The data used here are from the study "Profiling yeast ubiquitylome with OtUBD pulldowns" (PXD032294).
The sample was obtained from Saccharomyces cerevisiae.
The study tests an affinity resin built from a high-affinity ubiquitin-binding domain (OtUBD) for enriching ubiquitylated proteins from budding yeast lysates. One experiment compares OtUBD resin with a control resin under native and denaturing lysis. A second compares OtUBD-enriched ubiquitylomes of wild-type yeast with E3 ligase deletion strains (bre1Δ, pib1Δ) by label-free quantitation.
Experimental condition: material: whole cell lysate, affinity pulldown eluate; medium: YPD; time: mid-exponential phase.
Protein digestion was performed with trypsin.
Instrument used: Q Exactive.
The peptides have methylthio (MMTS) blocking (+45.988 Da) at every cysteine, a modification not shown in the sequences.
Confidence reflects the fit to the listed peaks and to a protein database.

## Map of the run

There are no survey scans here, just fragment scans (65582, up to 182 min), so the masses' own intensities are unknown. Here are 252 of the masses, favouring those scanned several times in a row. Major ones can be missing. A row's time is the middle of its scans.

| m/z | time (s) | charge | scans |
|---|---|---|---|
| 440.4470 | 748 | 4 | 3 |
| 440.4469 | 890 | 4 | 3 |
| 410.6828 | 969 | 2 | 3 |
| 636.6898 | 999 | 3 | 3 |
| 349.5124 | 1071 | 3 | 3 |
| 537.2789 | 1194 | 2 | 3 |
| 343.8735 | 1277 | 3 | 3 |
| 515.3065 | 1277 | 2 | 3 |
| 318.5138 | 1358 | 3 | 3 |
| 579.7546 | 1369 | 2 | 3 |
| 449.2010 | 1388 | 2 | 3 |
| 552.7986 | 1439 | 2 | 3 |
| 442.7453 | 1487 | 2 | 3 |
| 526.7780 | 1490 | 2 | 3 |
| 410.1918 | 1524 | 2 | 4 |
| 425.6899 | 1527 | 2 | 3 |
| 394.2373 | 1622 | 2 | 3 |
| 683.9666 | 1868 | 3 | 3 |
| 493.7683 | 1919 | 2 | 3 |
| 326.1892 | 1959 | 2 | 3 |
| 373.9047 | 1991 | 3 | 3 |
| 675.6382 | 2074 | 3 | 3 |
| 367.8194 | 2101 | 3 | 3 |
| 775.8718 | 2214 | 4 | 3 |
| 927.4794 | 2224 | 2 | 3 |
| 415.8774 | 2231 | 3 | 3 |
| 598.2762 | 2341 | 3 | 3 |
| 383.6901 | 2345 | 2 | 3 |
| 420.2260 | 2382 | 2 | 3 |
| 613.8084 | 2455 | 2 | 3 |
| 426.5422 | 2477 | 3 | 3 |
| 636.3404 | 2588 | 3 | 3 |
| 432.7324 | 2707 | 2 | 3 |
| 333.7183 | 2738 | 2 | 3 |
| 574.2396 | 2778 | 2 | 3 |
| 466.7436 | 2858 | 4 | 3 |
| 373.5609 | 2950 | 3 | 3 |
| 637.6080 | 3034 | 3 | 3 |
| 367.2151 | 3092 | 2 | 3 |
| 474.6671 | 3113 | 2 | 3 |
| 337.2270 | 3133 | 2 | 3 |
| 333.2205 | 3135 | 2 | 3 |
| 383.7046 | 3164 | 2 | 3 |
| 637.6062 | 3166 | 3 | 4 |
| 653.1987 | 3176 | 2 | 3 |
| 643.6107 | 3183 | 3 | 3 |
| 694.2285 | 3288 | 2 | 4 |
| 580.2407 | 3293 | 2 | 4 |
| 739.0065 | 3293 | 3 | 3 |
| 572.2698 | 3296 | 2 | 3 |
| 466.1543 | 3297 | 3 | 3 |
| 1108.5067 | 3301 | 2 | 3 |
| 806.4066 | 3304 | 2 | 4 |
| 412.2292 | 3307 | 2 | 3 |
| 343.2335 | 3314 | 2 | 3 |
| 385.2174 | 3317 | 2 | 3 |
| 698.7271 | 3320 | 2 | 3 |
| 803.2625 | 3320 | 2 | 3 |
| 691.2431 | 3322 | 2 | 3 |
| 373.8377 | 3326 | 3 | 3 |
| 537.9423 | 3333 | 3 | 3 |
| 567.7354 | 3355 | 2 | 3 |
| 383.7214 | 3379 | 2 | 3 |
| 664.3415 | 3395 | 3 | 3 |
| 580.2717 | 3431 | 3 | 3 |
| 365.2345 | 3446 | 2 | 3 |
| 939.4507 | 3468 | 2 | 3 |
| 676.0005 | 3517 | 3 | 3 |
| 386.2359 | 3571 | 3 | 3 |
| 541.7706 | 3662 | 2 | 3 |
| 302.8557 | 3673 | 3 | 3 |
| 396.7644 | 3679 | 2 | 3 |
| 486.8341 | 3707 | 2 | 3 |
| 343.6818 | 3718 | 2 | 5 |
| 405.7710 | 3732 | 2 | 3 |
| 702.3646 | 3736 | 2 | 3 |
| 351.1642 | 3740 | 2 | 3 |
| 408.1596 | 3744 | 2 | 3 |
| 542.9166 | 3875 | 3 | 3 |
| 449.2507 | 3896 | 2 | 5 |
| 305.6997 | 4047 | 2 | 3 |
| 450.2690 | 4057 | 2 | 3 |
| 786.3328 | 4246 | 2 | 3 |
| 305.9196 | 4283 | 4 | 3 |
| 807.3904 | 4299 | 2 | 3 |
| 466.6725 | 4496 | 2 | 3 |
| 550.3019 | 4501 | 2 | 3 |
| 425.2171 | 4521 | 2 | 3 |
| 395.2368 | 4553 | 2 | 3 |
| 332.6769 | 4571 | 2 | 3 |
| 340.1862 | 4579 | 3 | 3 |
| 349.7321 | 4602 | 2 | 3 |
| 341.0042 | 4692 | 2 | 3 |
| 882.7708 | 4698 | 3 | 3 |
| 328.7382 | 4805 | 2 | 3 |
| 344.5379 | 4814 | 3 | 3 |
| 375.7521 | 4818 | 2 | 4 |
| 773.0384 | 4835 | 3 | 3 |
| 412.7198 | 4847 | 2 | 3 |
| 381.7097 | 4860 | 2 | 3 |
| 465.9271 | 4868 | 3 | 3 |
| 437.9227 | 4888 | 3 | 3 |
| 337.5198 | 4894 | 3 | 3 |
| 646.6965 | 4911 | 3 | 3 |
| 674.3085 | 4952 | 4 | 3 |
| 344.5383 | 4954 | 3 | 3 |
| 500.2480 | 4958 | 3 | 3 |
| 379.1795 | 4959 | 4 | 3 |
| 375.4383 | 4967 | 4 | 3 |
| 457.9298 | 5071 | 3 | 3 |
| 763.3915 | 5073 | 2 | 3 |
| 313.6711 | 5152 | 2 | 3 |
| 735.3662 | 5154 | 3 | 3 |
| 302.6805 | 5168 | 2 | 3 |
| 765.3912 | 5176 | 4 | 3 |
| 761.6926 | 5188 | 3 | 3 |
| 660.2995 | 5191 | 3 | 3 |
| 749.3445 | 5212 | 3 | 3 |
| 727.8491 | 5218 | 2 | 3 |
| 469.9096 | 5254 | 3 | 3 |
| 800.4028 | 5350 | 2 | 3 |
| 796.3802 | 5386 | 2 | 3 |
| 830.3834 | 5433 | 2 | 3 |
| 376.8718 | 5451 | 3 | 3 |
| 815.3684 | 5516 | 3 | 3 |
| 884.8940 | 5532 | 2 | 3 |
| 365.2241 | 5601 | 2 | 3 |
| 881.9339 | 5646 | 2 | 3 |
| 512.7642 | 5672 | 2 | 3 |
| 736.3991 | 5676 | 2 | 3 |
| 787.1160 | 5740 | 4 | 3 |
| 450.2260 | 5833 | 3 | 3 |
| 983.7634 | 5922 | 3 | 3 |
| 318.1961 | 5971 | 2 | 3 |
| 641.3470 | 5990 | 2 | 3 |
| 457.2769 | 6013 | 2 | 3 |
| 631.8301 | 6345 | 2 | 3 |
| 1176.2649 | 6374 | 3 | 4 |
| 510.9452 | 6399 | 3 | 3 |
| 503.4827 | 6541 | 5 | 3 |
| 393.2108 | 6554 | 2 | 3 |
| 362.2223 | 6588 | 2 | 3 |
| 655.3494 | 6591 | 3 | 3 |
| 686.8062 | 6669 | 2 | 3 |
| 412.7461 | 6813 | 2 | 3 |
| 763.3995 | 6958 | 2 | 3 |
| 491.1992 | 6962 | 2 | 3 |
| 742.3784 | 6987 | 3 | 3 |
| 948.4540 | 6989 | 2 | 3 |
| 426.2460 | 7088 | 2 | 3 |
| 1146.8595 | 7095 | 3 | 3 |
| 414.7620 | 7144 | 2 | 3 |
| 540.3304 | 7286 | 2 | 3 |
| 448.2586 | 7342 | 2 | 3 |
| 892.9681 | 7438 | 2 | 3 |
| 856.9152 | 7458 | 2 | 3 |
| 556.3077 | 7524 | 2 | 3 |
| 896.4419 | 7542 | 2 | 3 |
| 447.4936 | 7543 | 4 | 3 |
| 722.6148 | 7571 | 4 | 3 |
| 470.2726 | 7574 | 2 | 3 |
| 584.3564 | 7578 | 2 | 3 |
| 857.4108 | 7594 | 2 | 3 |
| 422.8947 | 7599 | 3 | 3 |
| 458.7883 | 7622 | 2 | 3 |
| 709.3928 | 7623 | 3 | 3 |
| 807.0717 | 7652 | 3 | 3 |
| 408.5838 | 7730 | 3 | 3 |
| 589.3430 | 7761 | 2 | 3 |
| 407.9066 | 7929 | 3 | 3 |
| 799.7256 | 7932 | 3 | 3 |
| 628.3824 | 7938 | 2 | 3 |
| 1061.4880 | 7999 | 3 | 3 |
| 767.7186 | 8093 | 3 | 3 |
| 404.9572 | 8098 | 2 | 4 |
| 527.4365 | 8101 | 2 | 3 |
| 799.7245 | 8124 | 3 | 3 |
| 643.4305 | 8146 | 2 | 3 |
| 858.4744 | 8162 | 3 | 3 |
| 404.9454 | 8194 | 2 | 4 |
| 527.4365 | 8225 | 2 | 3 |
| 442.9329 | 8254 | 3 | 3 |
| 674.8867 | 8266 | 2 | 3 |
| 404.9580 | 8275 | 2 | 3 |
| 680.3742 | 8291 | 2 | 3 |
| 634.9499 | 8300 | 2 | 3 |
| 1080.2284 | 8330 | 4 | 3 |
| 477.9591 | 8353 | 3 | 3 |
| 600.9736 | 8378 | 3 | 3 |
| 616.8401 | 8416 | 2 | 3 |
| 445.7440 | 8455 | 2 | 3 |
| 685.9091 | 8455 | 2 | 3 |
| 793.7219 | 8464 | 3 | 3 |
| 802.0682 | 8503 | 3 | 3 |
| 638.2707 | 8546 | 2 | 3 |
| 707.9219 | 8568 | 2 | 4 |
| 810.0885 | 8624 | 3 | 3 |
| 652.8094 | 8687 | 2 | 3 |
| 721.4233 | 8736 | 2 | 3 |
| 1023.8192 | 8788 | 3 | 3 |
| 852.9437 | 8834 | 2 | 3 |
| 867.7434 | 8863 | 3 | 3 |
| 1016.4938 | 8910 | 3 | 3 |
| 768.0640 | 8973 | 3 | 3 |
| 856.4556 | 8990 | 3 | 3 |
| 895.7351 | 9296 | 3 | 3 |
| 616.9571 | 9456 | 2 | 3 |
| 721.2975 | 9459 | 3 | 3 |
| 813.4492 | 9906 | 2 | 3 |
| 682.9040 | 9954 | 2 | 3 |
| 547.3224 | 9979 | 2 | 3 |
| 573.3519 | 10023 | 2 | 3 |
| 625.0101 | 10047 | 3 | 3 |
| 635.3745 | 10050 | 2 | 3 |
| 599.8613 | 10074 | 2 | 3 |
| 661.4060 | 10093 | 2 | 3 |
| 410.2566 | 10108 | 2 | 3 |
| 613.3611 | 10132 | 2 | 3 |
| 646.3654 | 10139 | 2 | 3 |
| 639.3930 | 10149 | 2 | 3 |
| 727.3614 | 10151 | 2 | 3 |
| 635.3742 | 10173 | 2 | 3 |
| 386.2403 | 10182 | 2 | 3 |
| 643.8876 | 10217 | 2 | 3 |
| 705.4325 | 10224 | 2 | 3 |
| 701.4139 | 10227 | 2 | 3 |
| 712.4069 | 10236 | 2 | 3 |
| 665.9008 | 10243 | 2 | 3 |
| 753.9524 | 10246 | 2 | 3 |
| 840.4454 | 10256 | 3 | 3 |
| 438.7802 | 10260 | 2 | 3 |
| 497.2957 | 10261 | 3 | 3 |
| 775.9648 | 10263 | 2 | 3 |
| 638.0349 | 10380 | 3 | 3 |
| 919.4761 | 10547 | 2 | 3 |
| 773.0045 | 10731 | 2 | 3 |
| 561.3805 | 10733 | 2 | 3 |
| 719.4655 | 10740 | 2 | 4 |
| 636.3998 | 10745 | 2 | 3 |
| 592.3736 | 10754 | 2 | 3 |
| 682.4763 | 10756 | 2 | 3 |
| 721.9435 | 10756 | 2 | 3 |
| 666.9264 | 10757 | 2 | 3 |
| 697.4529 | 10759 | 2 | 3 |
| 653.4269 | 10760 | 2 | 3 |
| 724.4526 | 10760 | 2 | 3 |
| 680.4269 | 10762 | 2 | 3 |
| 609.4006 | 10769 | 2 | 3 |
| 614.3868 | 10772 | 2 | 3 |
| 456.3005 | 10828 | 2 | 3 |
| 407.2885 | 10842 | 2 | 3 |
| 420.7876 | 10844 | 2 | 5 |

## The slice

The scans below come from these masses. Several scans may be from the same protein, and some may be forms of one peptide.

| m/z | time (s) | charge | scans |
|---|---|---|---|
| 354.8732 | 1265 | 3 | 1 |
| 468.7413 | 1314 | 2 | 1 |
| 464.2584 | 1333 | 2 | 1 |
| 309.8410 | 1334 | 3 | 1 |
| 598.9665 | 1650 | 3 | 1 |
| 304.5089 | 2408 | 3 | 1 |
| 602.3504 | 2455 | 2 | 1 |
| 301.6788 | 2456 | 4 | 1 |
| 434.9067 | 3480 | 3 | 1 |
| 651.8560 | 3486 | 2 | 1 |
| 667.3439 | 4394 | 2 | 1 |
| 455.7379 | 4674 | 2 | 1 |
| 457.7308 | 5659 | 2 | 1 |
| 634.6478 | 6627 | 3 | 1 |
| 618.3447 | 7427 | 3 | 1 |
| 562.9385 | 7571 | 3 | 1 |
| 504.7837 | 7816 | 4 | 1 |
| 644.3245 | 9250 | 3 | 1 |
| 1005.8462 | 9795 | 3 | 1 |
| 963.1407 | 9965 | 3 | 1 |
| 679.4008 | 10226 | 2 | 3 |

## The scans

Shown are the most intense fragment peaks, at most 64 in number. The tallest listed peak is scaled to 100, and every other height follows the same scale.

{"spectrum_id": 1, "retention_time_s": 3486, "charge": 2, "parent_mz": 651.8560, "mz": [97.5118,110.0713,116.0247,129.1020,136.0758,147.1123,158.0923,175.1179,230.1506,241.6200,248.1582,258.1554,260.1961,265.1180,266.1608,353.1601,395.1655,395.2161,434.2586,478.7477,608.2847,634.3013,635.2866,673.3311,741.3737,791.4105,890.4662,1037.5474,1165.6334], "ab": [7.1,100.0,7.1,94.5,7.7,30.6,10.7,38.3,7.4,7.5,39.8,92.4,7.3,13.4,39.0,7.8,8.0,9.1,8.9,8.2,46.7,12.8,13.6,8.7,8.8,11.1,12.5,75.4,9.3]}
Annotation: 147.11 is y1 +K, 248.16 is y2 +T, 434.26 is y4 +SV, 791.41 is y7 +LED, 890.47 is y8 +V, 1037.55 is y9 +F, 1165.63 is y10 +K, 266.16 is b2 +HK, 478.75 is b8++, 129.10 is y1-H2O, 230.15 is y2-H2O, 395.22 is b3-H2O, 110.07 is imm(H)
Putative peptide: HKFVLEDSVTK, 99%

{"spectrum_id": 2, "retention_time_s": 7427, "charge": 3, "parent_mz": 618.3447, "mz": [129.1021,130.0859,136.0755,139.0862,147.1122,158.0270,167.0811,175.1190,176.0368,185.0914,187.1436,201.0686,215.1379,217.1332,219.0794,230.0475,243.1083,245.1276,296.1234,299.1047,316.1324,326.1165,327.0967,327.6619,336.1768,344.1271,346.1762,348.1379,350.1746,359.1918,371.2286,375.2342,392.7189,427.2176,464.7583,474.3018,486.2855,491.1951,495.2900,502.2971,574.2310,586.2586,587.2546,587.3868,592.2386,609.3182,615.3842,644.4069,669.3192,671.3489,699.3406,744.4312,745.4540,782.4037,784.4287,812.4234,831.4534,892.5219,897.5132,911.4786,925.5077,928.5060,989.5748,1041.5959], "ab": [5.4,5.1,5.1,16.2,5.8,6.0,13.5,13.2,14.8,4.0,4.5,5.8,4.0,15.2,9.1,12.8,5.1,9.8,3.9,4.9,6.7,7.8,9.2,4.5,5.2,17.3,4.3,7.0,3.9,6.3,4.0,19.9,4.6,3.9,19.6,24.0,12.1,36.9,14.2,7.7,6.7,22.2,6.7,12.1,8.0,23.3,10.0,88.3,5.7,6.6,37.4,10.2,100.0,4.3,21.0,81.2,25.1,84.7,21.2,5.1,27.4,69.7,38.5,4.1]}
Annotation: 147.11 is y1 +K, 502.30 is y4 +NQL, 615.38 is y5 +L, 744.43 is y6 +E, 831.45 is y7 +S, 928.51 is y8 +P, 464.76 is y8++, 1041.60 is y9 +L, 586.26 is b5, 699.34 is b6 +L, 350.17 is b6++, 812.42 is b7 +L, 925.51 is b8 +L, 129.10 is y1-H2O, 130.09 is y1-NH3, 371.23 is y3-NH3, 911.48 is y8-NH3, 671.35 is a6, 784.43 is a7, 897.51 is a8, 427.22 is internal LPSE, 669.32 is internal PSELNQ
Putative peptide: GRENELLLPSELNQLK, 99%

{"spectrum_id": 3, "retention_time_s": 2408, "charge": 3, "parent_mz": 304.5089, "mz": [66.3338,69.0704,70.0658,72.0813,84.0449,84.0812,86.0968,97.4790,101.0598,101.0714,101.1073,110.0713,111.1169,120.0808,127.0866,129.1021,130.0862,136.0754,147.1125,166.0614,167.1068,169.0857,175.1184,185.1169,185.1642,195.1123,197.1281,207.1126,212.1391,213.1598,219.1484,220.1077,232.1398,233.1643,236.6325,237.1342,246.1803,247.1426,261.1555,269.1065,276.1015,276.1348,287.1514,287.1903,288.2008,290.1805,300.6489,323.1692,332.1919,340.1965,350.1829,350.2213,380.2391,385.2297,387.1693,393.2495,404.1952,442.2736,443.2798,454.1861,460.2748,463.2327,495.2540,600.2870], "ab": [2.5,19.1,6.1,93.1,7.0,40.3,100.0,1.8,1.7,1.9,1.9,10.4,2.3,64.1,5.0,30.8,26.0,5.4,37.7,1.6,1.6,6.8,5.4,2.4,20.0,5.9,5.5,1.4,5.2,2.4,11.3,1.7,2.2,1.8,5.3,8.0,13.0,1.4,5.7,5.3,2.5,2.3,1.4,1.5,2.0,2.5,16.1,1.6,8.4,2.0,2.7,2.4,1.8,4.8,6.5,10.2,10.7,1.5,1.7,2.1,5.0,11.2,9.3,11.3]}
Annotation: 147.11 is y1 +K, 332.19 is y3 +GQ, 463.23 is y4 +M, 600.29 is y5 +H, 300.65 is y5++, 350.18 is y6++ +V, 213.16 is b2 +VL, 129.10 is y1-H2O, 130.09 is y1-NH3, 185.16 is a2, 237.13 is internal VH, 269.11 is internal HM, 454.19 is internal HMGQ, 72.08 is imm(V), 84.04 is imm(Q-NH3), 84.08 is imm(K-NH3), 86.10 is imm(L/I), 101.07 is imm(Q), 101.11 is imm(K), 110.07 is imm(H)
Putative peptide: VLVHMGQK, 99%

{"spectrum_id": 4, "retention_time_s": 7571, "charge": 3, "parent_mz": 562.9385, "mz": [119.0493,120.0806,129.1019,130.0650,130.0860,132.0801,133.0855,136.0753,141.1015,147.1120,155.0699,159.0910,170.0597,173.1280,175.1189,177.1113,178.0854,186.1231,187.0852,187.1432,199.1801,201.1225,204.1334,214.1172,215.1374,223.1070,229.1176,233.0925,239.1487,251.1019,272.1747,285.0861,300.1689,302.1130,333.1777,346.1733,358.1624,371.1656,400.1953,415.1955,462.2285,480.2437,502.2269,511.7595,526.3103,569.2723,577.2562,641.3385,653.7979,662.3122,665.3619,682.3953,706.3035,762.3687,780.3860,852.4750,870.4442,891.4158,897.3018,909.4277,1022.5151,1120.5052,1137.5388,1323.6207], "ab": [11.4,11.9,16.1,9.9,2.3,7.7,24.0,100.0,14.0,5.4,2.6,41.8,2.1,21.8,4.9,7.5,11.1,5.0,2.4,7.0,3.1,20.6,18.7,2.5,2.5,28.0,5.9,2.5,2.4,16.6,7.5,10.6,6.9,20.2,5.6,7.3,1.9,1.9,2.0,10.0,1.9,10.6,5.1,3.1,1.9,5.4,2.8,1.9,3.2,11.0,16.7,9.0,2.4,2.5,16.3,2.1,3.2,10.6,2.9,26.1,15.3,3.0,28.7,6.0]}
Annotation: 147.11 is y1 +K, 204.13 is y2 +G, 333.18 is y3 +E, 480.24 is y4 +F, 665.36 is y6 +GK, 780.39 is y7 +D, 909.43 is y8 +E, 1022.52 is y9 +I, 511.76 is y9++, 1137.54 is y10 +D, 569.27 is y10++, 1323.62 is y11 +W, 662.31 is y11++, 762.37 is y13++ +SI, 251.10 is b2 +YS, 129.10 is y1-H2O, 130.09 is y1-NH3, 186.12 is y2-H2O, 462.23 is y4-H2O, 891.42 is y8-H2O, 1120.51 is y10-NH3, 653.80 is y11-NH3++, 233.09 is b2-H2O, 346.17 is b3-H2O, 223.11 is a2, 173.13 is internal SI-CO, 201.12 is internal SI, 229.12 is internal DI, 272.17 is internal IW-CO, 300.17 is internal IW, 302.11 is internal WD, 358.16 is internal DIE, 415.20 is internal IWD, 502.23 is internal SIWD, 120.08 is imm(F), 136.08 is imm(Y), 159.09 is imm(W)
Putative peptide: YSIWDIEDGKFEGK, 99%

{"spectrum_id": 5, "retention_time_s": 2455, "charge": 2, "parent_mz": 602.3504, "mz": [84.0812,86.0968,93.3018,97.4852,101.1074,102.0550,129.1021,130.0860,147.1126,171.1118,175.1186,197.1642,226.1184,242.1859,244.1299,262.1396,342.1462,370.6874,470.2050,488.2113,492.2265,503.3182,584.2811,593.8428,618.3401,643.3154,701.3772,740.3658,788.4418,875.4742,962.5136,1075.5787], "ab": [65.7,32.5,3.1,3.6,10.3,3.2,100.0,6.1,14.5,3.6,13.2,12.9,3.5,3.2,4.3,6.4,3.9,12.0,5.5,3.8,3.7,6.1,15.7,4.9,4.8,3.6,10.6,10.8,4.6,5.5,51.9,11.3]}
Annotation: 147.11 is y1 +K, 262.14 is y2 +D, 503.32 is y4 +KL, 618.34 is y5 +D, 788.44 is y7 +AV, 875.47 is y8 +S, 962.51 is y9 +S, 1075.58 is y10 +I, 242.19 is b2 +KI, 701.38 is b7, 129.10 is y1-H2O, 130.09 is y1-NH3, 244.13 is y2-H2O, 101.11 is a1, 593.84 is p-NH3++, 84.08 is imm(K-NH3), 86.10 is imm(L/I)
Putative peptide: KISSAVDKLDK, 99%

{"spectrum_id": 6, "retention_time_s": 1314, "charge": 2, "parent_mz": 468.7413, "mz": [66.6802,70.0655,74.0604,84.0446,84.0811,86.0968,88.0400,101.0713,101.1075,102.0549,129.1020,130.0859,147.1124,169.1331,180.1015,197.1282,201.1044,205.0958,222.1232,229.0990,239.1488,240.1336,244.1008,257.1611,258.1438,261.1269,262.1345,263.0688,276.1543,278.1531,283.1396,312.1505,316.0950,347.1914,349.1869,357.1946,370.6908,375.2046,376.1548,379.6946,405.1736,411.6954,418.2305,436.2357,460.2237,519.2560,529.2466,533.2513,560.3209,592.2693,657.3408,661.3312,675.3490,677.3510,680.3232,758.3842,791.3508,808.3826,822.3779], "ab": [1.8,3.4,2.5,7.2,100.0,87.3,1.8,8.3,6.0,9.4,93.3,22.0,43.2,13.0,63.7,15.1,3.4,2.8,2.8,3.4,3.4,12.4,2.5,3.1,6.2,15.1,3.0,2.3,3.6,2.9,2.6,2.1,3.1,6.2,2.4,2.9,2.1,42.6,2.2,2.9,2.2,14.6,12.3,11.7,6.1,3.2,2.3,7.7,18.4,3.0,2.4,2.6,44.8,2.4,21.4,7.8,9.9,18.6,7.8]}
Annotation: 147.11 is y1 +K, 276.15 is y2 +E, 347.19 is y3 +A, 418.23 is y4 +A, 533.25 is y5 +D, 680.32 is y6 +F, 808.38 is y7 +Q, 257.16 is b2 +KQ, 519.26 is b4 +FD, 661.33 is b6 +AA, 129.10 is y1-H2O, 130.09 is y1-NH3, 258.14 is y2-H2O, 201.10 is y4-NH3++, 791.35 is y7-NH3, 239.15 is b2-H2O, 240.13 is b2-NH3, 101.11 is a1, 460.22 is p-NH3++, 405.17 is internal FDAA, 84.04 is imm(E-H2O), 84.08 is imm(K-NH3), 88.04 is imm(D), 101.07 is imm(Q), 102.05 is imm(E)
Putative peptide: KQFDAAEK, 99%

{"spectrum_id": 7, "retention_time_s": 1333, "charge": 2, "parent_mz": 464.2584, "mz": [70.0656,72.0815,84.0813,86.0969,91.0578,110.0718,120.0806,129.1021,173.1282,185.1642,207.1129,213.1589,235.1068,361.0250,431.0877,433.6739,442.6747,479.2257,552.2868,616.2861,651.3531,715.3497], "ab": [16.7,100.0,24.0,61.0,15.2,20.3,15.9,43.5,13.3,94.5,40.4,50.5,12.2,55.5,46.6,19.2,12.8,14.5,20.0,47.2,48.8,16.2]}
Relative to scan 3, the neutral mass is about 16.00 Da heavier. Recurring here: that scan's b2. Shifted by that mass: that scan's y4 to 479.23, y5 to 616.29.
Annotation: 479.23 is y4, 616.29 is y5 +H, 715.35 is y6 +V, 213.16 is b2 +VL, 129.10 is y1-H2O, 552.29 is y5-CH4SO, 651.35 is y6-CH4SO, 185.16 is a2, 72.08 is imm(V), 84.08 is imm(K-NH3), 86.10 is imm(L/I), 110.07 is imm(H)
Putative peptide: VLVHM[+15.9949]GQK, 90%

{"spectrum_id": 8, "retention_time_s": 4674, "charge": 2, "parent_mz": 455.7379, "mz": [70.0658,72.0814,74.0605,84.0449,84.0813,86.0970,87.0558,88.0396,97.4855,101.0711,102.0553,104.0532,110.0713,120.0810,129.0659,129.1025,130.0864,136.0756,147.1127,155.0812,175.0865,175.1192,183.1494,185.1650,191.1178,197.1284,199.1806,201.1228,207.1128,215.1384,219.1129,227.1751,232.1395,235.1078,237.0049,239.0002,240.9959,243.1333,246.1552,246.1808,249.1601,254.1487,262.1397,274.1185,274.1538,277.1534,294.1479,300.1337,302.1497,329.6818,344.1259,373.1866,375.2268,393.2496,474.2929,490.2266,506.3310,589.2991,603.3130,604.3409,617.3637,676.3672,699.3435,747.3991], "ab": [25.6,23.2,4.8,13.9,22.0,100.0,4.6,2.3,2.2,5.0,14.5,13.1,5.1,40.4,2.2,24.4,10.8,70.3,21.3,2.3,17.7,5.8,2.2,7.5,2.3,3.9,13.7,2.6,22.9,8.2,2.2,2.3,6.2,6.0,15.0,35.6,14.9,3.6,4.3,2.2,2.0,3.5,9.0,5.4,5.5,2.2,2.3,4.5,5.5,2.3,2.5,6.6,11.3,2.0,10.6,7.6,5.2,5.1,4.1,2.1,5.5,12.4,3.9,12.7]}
Annotation: 147.11 is y1 +K, 294.15 is y2 +M[+15.9949], 243.13 is b2 +IE, 129.10 is y1-H2O, 130.09 is y1-NH3, 604.34 is y5-CH4SO, 215.14 is a2, 84.04 is imm(E-H2O), 84.08 is imm(K-NH3), 86.10 is imm(L/I), 87.06 is imm(N), 102.06 is imm(E), 104.05 is imm(M), 120.08 is imm(F)
Putative peptide: IENIFM[+15.9949]K, 45%; FSSNVVEK with an M+1 precursor, 10%; another sequence or form, 45%

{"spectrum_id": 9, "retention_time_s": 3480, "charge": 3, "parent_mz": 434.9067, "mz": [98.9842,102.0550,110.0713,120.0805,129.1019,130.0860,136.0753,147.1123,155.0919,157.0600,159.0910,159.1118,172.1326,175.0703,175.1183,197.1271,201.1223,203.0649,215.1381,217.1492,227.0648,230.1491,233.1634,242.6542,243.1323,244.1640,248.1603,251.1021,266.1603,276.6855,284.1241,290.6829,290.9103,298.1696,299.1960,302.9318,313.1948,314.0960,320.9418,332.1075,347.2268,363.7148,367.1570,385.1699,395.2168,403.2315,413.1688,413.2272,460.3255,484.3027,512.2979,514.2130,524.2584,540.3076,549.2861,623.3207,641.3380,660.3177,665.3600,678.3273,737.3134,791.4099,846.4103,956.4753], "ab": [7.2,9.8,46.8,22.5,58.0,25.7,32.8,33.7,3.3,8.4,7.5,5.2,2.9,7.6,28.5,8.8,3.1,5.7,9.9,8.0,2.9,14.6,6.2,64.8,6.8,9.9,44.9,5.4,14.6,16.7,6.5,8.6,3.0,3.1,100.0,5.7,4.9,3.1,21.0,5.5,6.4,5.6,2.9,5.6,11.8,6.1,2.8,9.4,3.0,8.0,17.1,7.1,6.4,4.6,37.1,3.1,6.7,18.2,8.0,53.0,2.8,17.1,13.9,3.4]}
Same neutral mass as scan 1, at another charge and at about the same time. Shared peaks include that scan's b2, y1, y2 and y7.
Annotation: 147.11 is y1 +K, 248.16 is y2 +T, 347.23 is y3 +V, 549.29 is y5 +DS, 678.33 is y6 +E, 791.41 is y7 +L, 266.16 is b2 +HK, 413.23 is b3 +F, 512.30 is b4 +V, 313.19 is b5++ +L, 956.48 is b8 +EDS, 129.10 is y1-H2O, 130.09 is y1-NH3, 230.15 is y2-H2O, 660.32 is y6-H2O, 395.22 is b3-H2O, 484.30 is a4, 175.07 is internal DS-CO, 201.12 is internal VT, 203.06 is internal DS, 215.14 is internal LE-CO, 243.13 is internal LE, 314.10 is internal EDS-H2O, 332.11 is internal EDS, 102.06 is imm(E), 110.07 is imm(H), 120.08 is imm(F)
Putative peptide: HKFVLEDSVTK, 99%

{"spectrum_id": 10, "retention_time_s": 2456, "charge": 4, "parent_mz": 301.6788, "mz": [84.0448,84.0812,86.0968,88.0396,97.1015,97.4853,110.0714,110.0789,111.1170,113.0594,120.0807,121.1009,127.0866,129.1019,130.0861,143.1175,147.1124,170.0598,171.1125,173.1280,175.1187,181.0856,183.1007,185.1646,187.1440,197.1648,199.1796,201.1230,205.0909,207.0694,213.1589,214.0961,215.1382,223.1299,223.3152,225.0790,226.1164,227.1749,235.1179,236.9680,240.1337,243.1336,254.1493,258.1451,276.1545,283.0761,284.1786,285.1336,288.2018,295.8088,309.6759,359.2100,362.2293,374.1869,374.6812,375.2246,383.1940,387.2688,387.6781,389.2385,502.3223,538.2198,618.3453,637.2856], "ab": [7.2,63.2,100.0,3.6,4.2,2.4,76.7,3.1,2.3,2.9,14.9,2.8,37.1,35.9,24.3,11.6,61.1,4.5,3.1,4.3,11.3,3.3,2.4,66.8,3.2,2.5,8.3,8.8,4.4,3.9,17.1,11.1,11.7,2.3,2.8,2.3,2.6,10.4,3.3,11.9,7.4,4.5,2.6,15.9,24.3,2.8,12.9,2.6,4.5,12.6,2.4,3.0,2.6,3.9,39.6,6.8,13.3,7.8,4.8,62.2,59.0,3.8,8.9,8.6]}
Annotation: 147.11 is y1 +K, 375.22 is y3 +LD, 618.35 is y5 +DK, 309.68 is y5++, 359.21 is y6++ +V, 129.10 is y1-H2O, 130.09 is y1-NH3, 240.13 is internal SAV-H2O, 258.15 is internal SAV, 84.08 is imm(K-NH3), 86.10 is imm(L/I), 88.04 is imm(D)
Putative peptide: KISSAVDKLDK, 60%; another sequence or form, 40%

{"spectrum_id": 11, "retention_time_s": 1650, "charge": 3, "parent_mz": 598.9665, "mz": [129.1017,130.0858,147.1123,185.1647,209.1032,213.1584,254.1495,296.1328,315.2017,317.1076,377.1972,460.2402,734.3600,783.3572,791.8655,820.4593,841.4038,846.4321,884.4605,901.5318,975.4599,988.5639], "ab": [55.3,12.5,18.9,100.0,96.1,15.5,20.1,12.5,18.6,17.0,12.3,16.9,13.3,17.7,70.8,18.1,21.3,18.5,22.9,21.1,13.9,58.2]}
Annotation: 147.11 is y1 +K, 846.43 is y7, 975.46 is y8 +E, 734.36 is y12++, 791.87 is y13++ +D, 841.40 is y14++ +V, 213.16 is b2 +IV, 129.10 is y1-H2O, 130.09 is y1-NH3, 783.36 is y13-NH3++, 185.16 is a2, 317.11 is internal DSN
Putative peptide: IVDSNYKEENKEQAK, 90%

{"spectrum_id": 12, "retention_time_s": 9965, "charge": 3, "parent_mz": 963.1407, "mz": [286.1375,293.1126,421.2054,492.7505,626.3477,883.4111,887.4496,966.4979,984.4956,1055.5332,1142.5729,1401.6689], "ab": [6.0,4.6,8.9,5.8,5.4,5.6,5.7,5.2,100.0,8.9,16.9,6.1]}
Annotation: 887.45 is y8, 984.50 is y9 +P, 492.75 is y9++, 1055.53 is y10 +A, 1142.57 is y11 +S, 1401.67 is y14 +TSA, 286.14 is b3 +GLD, 883.41 is b8, 966.50 is y9-H2O, 293.11 is internal YE
Putative peptide: GLDYYTGLIYEVVTSASAPPENASELK, 90%

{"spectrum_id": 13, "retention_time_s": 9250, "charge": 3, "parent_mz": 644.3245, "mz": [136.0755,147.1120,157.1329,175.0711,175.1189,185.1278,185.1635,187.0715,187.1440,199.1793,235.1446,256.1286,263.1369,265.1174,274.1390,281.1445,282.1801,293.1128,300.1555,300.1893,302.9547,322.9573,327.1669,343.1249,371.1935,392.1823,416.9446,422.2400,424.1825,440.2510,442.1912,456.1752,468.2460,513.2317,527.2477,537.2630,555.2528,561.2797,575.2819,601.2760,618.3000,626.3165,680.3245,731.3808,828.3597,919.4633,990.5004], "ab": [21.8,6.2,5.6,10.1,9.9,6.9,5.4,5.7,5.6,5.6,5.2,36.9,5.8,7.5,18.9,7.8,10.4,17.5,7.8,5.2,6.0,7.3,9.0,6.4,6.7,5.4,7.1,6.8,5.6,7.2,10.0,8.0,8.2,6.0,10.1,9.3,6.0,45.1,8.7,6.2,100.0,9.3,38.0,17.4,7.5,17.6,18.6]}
Annotation: 175.12 is y1 +R, 561.28 is y5, 281.14 is y5++, 618.30 is y6 +G, 731.38 is y7 +L, 919.46 is y9 +ST, 990.50 is y10 +A, 175.07 is b2 +SS, 274.14 is b3 +V, 601.28 is y6-NH3, 256.13 is b3-H2O, 157.13 is internal IA-CO, 185.13 is internal IA, 235.14 is internal VY-CO, 263.14 is internal VY, 265.12 is internal YE-CO, 293.11 is internal YE, 392.18 is internal VYE, 456.18 is internal YEY, 136.08 is imm(Y)
Putative peptide: SSVYEYVIASTLGPSAMR, 90%

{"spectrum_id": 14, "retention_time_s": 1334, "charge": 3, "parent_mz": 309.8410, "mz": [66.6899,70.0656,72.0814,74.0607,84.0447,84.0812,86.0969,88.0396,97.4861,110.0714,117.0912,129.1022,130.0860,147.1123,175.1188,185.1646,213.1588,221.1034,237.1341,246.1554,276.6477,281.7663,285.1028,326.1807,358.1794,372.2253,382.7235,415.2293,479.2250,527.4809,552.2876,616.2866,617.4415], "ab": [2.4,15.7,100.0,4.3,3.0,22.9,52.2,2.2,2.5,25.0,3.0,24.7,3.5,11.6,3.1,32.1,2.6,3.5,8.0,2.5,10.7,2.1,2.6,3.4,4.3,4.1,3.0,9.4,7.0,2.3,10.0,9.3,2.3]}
Same neutral mass as scan 7, at another charge and at about the same time. Shared peaks include scan 7's b2, y4 and y5.
Annotation: 147.11 is y1 +K, 74.06 is y1++, 479.23 is y4 +M[+15.9949]GQ, 616.29 is y5 +H, 358.18 is y6++ +V, 213.16 is b2 +VL, 129.10 is y1-H2O, 130.09 is y1-NH3, 415.23 is y4-CH4SO, 552.29 is y5-CH4SO, 326.18 is y6-CH4SO++, 185.16 is a2, 237.13 is internal VH, 285.10 is internal HM[+15.9949], 72.08 is imm(V), 84.04 is imm(Q-NH3), 84.08 is imm(K-NH3), 86.10 is imm(L/I), 110.07 is imm(H)
Putative peptide: VLVHM[+15.9949]GQK, 95%

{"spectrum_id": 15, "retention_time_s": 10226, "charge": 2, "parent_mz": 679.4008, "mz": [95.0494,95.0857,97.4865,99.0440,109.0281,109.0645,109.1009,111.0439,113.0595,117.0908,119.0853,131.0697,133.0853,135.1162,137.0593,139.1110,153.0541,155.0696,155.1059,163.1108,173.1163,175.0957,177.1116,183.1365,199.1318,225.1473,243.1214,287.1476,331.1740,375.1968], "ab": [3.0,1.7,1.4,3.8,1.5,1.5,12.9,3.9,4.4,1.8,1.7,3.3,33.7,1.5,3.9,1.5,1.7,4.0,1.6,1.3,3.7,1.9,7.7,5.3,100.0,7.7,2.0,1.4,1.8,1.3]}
Annotation: no ion series assigned
Putative peptide: unidentified

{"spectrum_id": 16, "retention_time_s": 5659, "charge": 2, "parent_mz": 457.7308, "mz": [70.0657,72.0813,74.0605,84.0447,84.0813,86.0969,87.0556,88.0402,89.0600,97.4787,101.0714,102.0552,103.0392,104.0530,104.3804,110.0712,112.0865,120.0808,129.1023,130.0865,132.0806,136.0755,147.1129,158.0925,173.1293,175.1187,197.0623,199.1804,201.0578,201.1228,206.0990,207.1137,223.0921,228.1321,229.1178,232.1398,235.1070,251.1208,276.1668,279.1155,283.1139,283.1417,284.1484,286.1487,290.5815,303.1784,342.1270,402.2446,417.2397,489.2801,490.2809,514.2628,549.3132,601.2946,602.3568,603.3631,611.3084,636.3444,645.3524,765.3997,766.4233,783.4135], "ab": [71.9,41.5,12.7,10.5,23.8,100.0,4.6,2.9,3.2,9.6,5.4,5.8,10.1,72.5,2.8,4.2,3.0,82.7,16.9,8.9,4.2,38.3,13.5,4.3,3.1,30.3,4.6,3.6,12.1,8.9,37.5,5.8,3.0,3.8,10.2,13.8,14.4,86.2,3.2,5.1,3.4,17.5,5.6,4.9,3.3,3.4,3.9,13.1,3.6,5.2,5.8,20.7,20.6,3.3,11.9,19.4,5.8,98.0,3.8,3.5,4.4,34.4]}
Annotation: 175.12 is y1 +R, 303.18 is y2 +Q, 402.24 is y3 +V, 549.31 is y4 +F, 636.34 is y5 +S, 783.41 is y6 +F, 279.12 is b2 +MF, 158.09 is y1-NH3, 286.15 is y2-NH3, 765.40 is y6-H2O, 251.12 is a2, 207.11 is internal FS-CO, 228.13 is internal VQ, 235.11 is internal FS, 72.08 is imm(V), 84.04 is imm(Q-NH3), 101.07 is imm(Q), 104.05 is imm(M), 112.09 is imm(R-NH3), 120.08 is imm(F)
Putative peptide: MFSFVQR, 99%

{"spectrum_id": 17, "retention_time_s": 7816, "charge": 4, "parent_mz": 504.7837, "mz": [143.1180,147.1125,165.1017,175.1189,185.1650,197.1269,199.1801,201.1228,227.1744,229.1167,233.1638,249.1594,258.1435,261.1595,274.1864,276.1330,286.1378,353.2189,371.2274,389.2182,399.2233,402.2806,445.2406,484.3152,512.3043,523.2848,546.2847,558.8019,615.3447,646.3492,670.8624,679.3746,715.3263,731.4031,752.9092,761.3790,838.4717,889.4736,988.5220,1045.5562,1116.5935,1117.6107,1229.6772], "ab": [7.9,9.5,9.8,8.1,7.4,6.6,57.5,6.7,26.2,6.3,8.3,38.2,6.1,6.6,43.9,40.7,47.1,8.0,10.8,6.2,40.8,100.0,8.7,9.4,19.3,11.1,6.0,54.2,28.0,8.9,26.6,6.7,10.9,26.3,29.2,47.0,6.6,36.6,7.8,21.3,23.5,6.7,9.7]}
Annotation: 147.11 is y1 +K, 402.28 is y3 +VR, 646.35 is y5 +ED, 761.38 is y6 +D, 889.47 is y7 +K, 445.24 is y7++, 1045.56 is y9 +GV, 523.28 is y9++, 1116.59 is y10 +A, 558.80 is y10++, 1229.68 is y11 +I, 615.34 is y11++, 679.37 is y12++ +Q, 752.91 is y13++ +F, 227.17 is b2 +IL, 399.22 is b4 +DG, 512.30 is b5 +I, 670.86 is y12-NH3++, 199.18 is a2, 371.23 is a4, 484.32 is a5, 201.12 is internal LD-CO, 229.12 is internal LD, 233.16 is internal IF-CO, 261.16 is internal IF, 276.13 is internal FQ, 286.14 is internal LDG, 389.22 is internal IFQ
Putative peptide: ILDGIFQIAGVKDEDVRK, 99%

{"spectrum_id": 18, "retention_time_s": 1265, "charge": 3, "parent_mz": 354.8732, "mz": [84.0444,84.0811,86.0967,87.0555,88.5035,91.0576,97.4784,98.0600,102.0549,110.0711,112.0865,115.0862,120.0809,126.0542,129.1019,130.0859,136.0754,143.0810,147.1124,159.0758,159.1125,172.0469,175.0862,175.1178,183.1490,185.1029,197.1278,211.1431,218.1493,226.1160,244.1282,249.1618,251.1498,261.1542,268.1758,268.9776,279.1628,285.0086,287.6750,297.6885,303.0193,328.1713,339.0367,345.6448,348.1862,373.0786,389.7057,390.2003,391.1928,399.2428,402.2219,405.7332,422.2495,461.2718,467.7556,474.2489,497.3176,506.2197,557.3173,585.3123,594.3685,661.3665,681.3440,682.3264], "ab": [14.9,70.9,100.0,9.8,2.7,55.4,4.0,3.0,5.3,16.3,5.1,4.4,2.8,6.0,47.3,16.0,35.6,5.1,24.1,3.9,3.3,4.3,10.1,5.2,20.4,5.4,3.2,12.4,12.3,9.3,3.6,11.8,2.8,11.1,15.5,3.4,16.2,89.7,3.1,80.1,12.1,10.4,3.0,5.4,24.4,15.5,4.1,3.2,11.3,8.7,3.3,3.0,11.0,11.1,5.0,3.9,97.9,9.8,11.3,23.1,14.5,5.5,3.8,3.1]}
Annotation: 147.11 is y1 +K, 261.15 is y2 +N, 348.19 is y3 +S, 461.27 is y4 +I, 389.71 is y7++ +PGY, 467.76 is y8++ +R, 129.10 is y1-H2O, 130.09 is y1-NH3, 244.13 is y2-NH3, 268.18 is b2-NH3, 422.25 is b4-NH3, 585.31 is b5-NH3, 84.08 is imm(K-NH3), 86.10 is imm(L/I), 87.06 is imm(N), 112.09 is imm(R-NH3), 136.08 is imm(Y)
Putative peptide: KRPGYISNK, 99%

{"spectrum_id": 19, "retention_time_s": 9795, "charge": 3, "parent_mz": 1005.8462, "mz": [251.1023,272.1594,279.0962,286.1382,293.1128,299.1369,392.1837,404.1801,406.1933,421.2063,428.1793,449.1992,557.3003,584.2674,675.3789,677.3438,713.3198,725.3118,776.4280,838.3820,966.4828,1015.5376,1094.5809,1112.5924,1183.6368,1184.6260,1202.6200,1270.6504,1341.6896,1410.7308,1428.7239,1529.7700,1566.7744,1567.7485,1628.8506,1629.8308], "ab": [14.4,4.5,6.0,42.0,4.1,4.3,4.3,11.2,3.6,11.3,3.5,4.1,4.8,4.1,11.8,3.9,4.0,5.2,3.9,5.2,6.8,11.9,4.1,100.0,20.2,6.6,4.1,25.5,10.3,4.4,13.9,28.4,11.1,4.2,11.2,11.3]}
Relative to scan 12, this peptide measures about 128.12 Da heavier. The peaks in common include that scan's b3. Moved by the same mass: scan 12's y9 to 1112.59 (y10 here), y10 to 1183.64 (y11 here), y14 to 1529.77 (y15 here).
Annotation: 1015.54 is y9, 1112.59 is y10 +P, 1183.64 is y11 +A, 1270.65 is y12 +S, 1341.69 is y13 +A, 1428.72 is y14 +S, 1529.77 is y15 +T, 1628.85 is y16 +V, 1202.62 is y23++, 286.14 is b3 +GLD, 449.20 is b4 +Y, 713.32 is b6 +YT, 1094.58 is y10-H2O, 1410.73 is y14-H2O, 421.21 is a4, 251.10 is internal DY-CO, 272.16 is internal TGL, 279.10 is internal DY, 293.11 is internal YE, 406.19 is internal IYE, 428.18 is internal YYT
Putative peptide: GLDYYTGLIYEVVTSASAPPENASELKK, 90%

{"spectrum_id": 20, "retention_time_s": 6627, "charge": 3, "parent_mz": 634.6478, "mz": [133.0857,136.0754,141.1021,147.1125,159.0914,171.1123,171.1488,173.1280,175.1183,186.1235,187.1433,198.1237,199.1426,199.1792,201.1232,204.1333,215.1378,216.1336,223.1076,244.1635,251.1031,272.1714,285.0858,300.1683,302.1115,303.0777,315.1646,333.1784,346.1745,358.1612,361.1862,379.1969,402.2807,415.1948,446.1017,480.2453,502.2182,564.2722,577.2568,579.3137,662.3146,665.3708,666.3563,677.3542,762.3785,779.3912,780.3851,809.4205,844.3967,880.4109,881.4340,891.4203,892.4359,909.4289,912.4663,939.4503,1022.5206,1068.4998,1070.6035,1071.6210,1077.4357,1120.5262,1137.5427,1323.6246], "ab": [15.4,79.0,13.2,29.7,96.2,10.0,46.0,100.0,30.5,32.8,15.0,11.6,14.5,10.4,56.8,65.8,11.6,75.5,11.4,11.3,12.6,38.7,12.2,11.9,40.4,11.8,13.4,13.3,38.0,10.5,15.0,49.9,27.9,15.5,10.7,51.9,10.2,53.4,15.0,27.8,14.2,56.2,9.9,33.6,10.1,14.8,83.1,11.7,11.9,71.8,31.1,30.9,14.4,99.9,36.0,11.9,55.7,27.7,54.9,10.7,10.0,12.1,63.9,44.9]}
Compared with scan 4, this peptide measures about 215.13 Da heavier. The peaks in common include scan 4's y6, y7, y8, y9, y10, y11, y11++ and y13++.
Annotation: 147.11 is y1 +K, 204.13 is y2 +G, 333.18 is y3 +E, 480.25 is y4 +F, 665.37 is y6 +GK, 780.39 is y7 +D, 909.43 is y8 +E, 1022.52 is y9 +I, 1137.54 is y10 +D, 1323.62 is y11 +W, 662.31 is y11++, 762.38 is y13++ +SI, 216.13 is b2 +SK, 379.20 is b3 +Y, 579.31 is b5 +SI, 880.41 is b7 +WD, 186.12 is y2-H2O, 315.16 is y3-H2O, 891.42 is y8-H2O, 1120.53 is y10-NH3, 198.12 is b2-H2O, 361.19 is b3-H2O, 173.13 is internal SI-CO, 201.12 is internal SI, 223.11 is internal YS-CO, 251.10 is internal YS, 300.17 is internal IW, 302.11 is internal WD, 358.16 is internal DIE, 415.19 is internal IWD, 136.08 is imm(Y), 159.09 is imm(W)
Putative peptide: SKYSIWDIEDGKFEGK, 99%

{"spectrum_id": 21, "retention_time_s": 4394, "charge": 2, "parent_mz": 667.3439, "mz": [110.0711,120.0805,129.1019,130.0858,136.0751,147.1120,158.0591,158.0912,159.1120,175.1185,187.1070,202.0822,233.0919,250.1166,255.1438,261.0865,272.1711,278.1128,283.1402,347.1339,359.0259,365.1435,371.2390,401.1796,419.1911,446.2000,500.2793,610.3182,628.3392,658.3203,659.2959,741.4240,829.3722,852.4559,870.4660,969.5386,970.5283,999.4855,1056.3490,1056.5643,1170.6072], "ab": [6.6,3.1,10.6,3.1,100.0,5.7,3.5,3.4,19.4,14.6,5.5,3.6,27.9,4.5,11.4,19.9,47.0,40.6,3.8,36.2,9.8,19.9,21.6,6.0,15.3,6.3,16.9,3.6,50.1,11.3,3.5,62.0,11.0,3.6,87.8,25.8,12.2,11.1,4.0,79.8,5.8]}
Annotation: 175.12 is y1 +R, 272.17 is y2 +P, 371.24 is y3 +V, 500.28 is y4 +E, 628.34 is y5 +Q, 741.42 is y6 +I, 870.47 is y7 +E, 969.54 is y8 +V, 1056.56 is y9 +S, 1170.61 is y10 +N, 278.11 is b2 +YN, 365.14 is b3 +S, 158.09 is y1-NH3, 255.14 is y2-NH3, 852.46 is y7-H2O, 261.09 is b2-NH3, 347.13 is b3-H2O, 446.20 is b4-H2O, 250.12 is a2, 159.11 is internal SV-CO, 187.11 is internal SV, 202.08 is internal NS, 136.08 is imm(Y)
Putative peptide: YNSVEIQEVPR, 99%

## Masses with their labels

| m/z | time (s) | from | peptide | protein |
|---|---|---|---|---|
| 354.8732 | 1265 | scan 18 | KRPGYISNK | TDA3 |
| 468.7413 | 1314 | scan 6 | KQFDAAEK | HTS1 |
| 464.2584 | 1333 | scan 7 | VLVHM[+15.9949]GQK | SQT1 |
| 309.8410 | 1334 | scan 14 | VLVHM[+15.9949]GQK | SQT1 |
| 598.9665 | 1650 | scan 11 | IVDSNYKEENKEQAK | SSO1 |
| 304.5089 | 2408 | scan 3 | VLVHMGQK | SQT1 |
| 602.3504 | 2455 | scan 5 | KISSAVDKLDK | HTS1 |
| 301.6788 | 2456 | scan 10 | KISSAVDKLDK (uncertain) | HTS1, if the peptide is right |
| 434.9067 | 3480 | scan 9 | HKFVLEDSVTK | SQT1 |
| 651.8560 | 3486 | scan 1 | HKFVLEDSVTK | SQT1 |
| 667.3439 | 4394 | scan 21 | YNSVEIQEVPR | RPC82 |
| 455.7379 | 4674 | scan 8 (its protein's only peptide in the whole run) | IENIFM[+15.9949]K (only a guess) | OMA1, if the peptide is right (rests on one peptide) |
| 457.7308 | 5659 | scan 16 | MFSFVQR | SPC3 |
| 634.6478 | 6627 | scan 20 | SKYSIWDIEDGKFEGK | SPC3 |
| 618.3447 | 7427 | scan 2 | GRENELLLPSELNQLK | RPC82 |
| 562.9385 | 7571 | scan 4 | YSIWDIEDGKFEGK | SPC3 |
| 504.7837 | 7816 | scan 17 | ILDGIFQIAGVKDEDVRK | HTS1 |
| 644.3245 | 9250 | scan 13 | SSVYEYVIASTLGPSAMR | RPC82 |
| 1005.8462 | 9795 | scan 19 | GLDYYTGLIYEVVTSASAPPENASELKK | HTS1 |
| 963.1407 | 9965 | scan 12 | GLDYYTGLIYEVVTSASAPPENASELK | HTS1 |
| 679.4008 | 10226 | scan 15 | probably an ethoxylated polymer, in a series 44.026 Da apart in neutral mass | - |

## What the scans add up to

- Scans 1, 3, 7, 9 and 14: 2 peptides of Ribosome assembly protein SQT1 (SQT1, P35184). These scans cover residues 133-140 and 347-357 of its 431 residues.
- Scans 2, 13 and 21: 3 peptides of DNA-directed RNA polymerase III subunit RPC3 (RPC82, P32349). These scans cover residues 489-506, 543-553 and 613-628 of its 654 residues.
- Scans 4, 16 and 20: 3 peptides of Signal peptidase complex subunit 3 (SPC3, Q12133). These scans cover residues 1-7 and 133-148 of its 184 residues.
- Scans 5, 6, 12, 17 and 19: 5 peptides of Histidine--tRNA ligase, mitochondrial (HTS1, P07263). These scans cover residues 215-242, 327-354 and 472-479 of its 546 residues. Scan 10 may belong here too.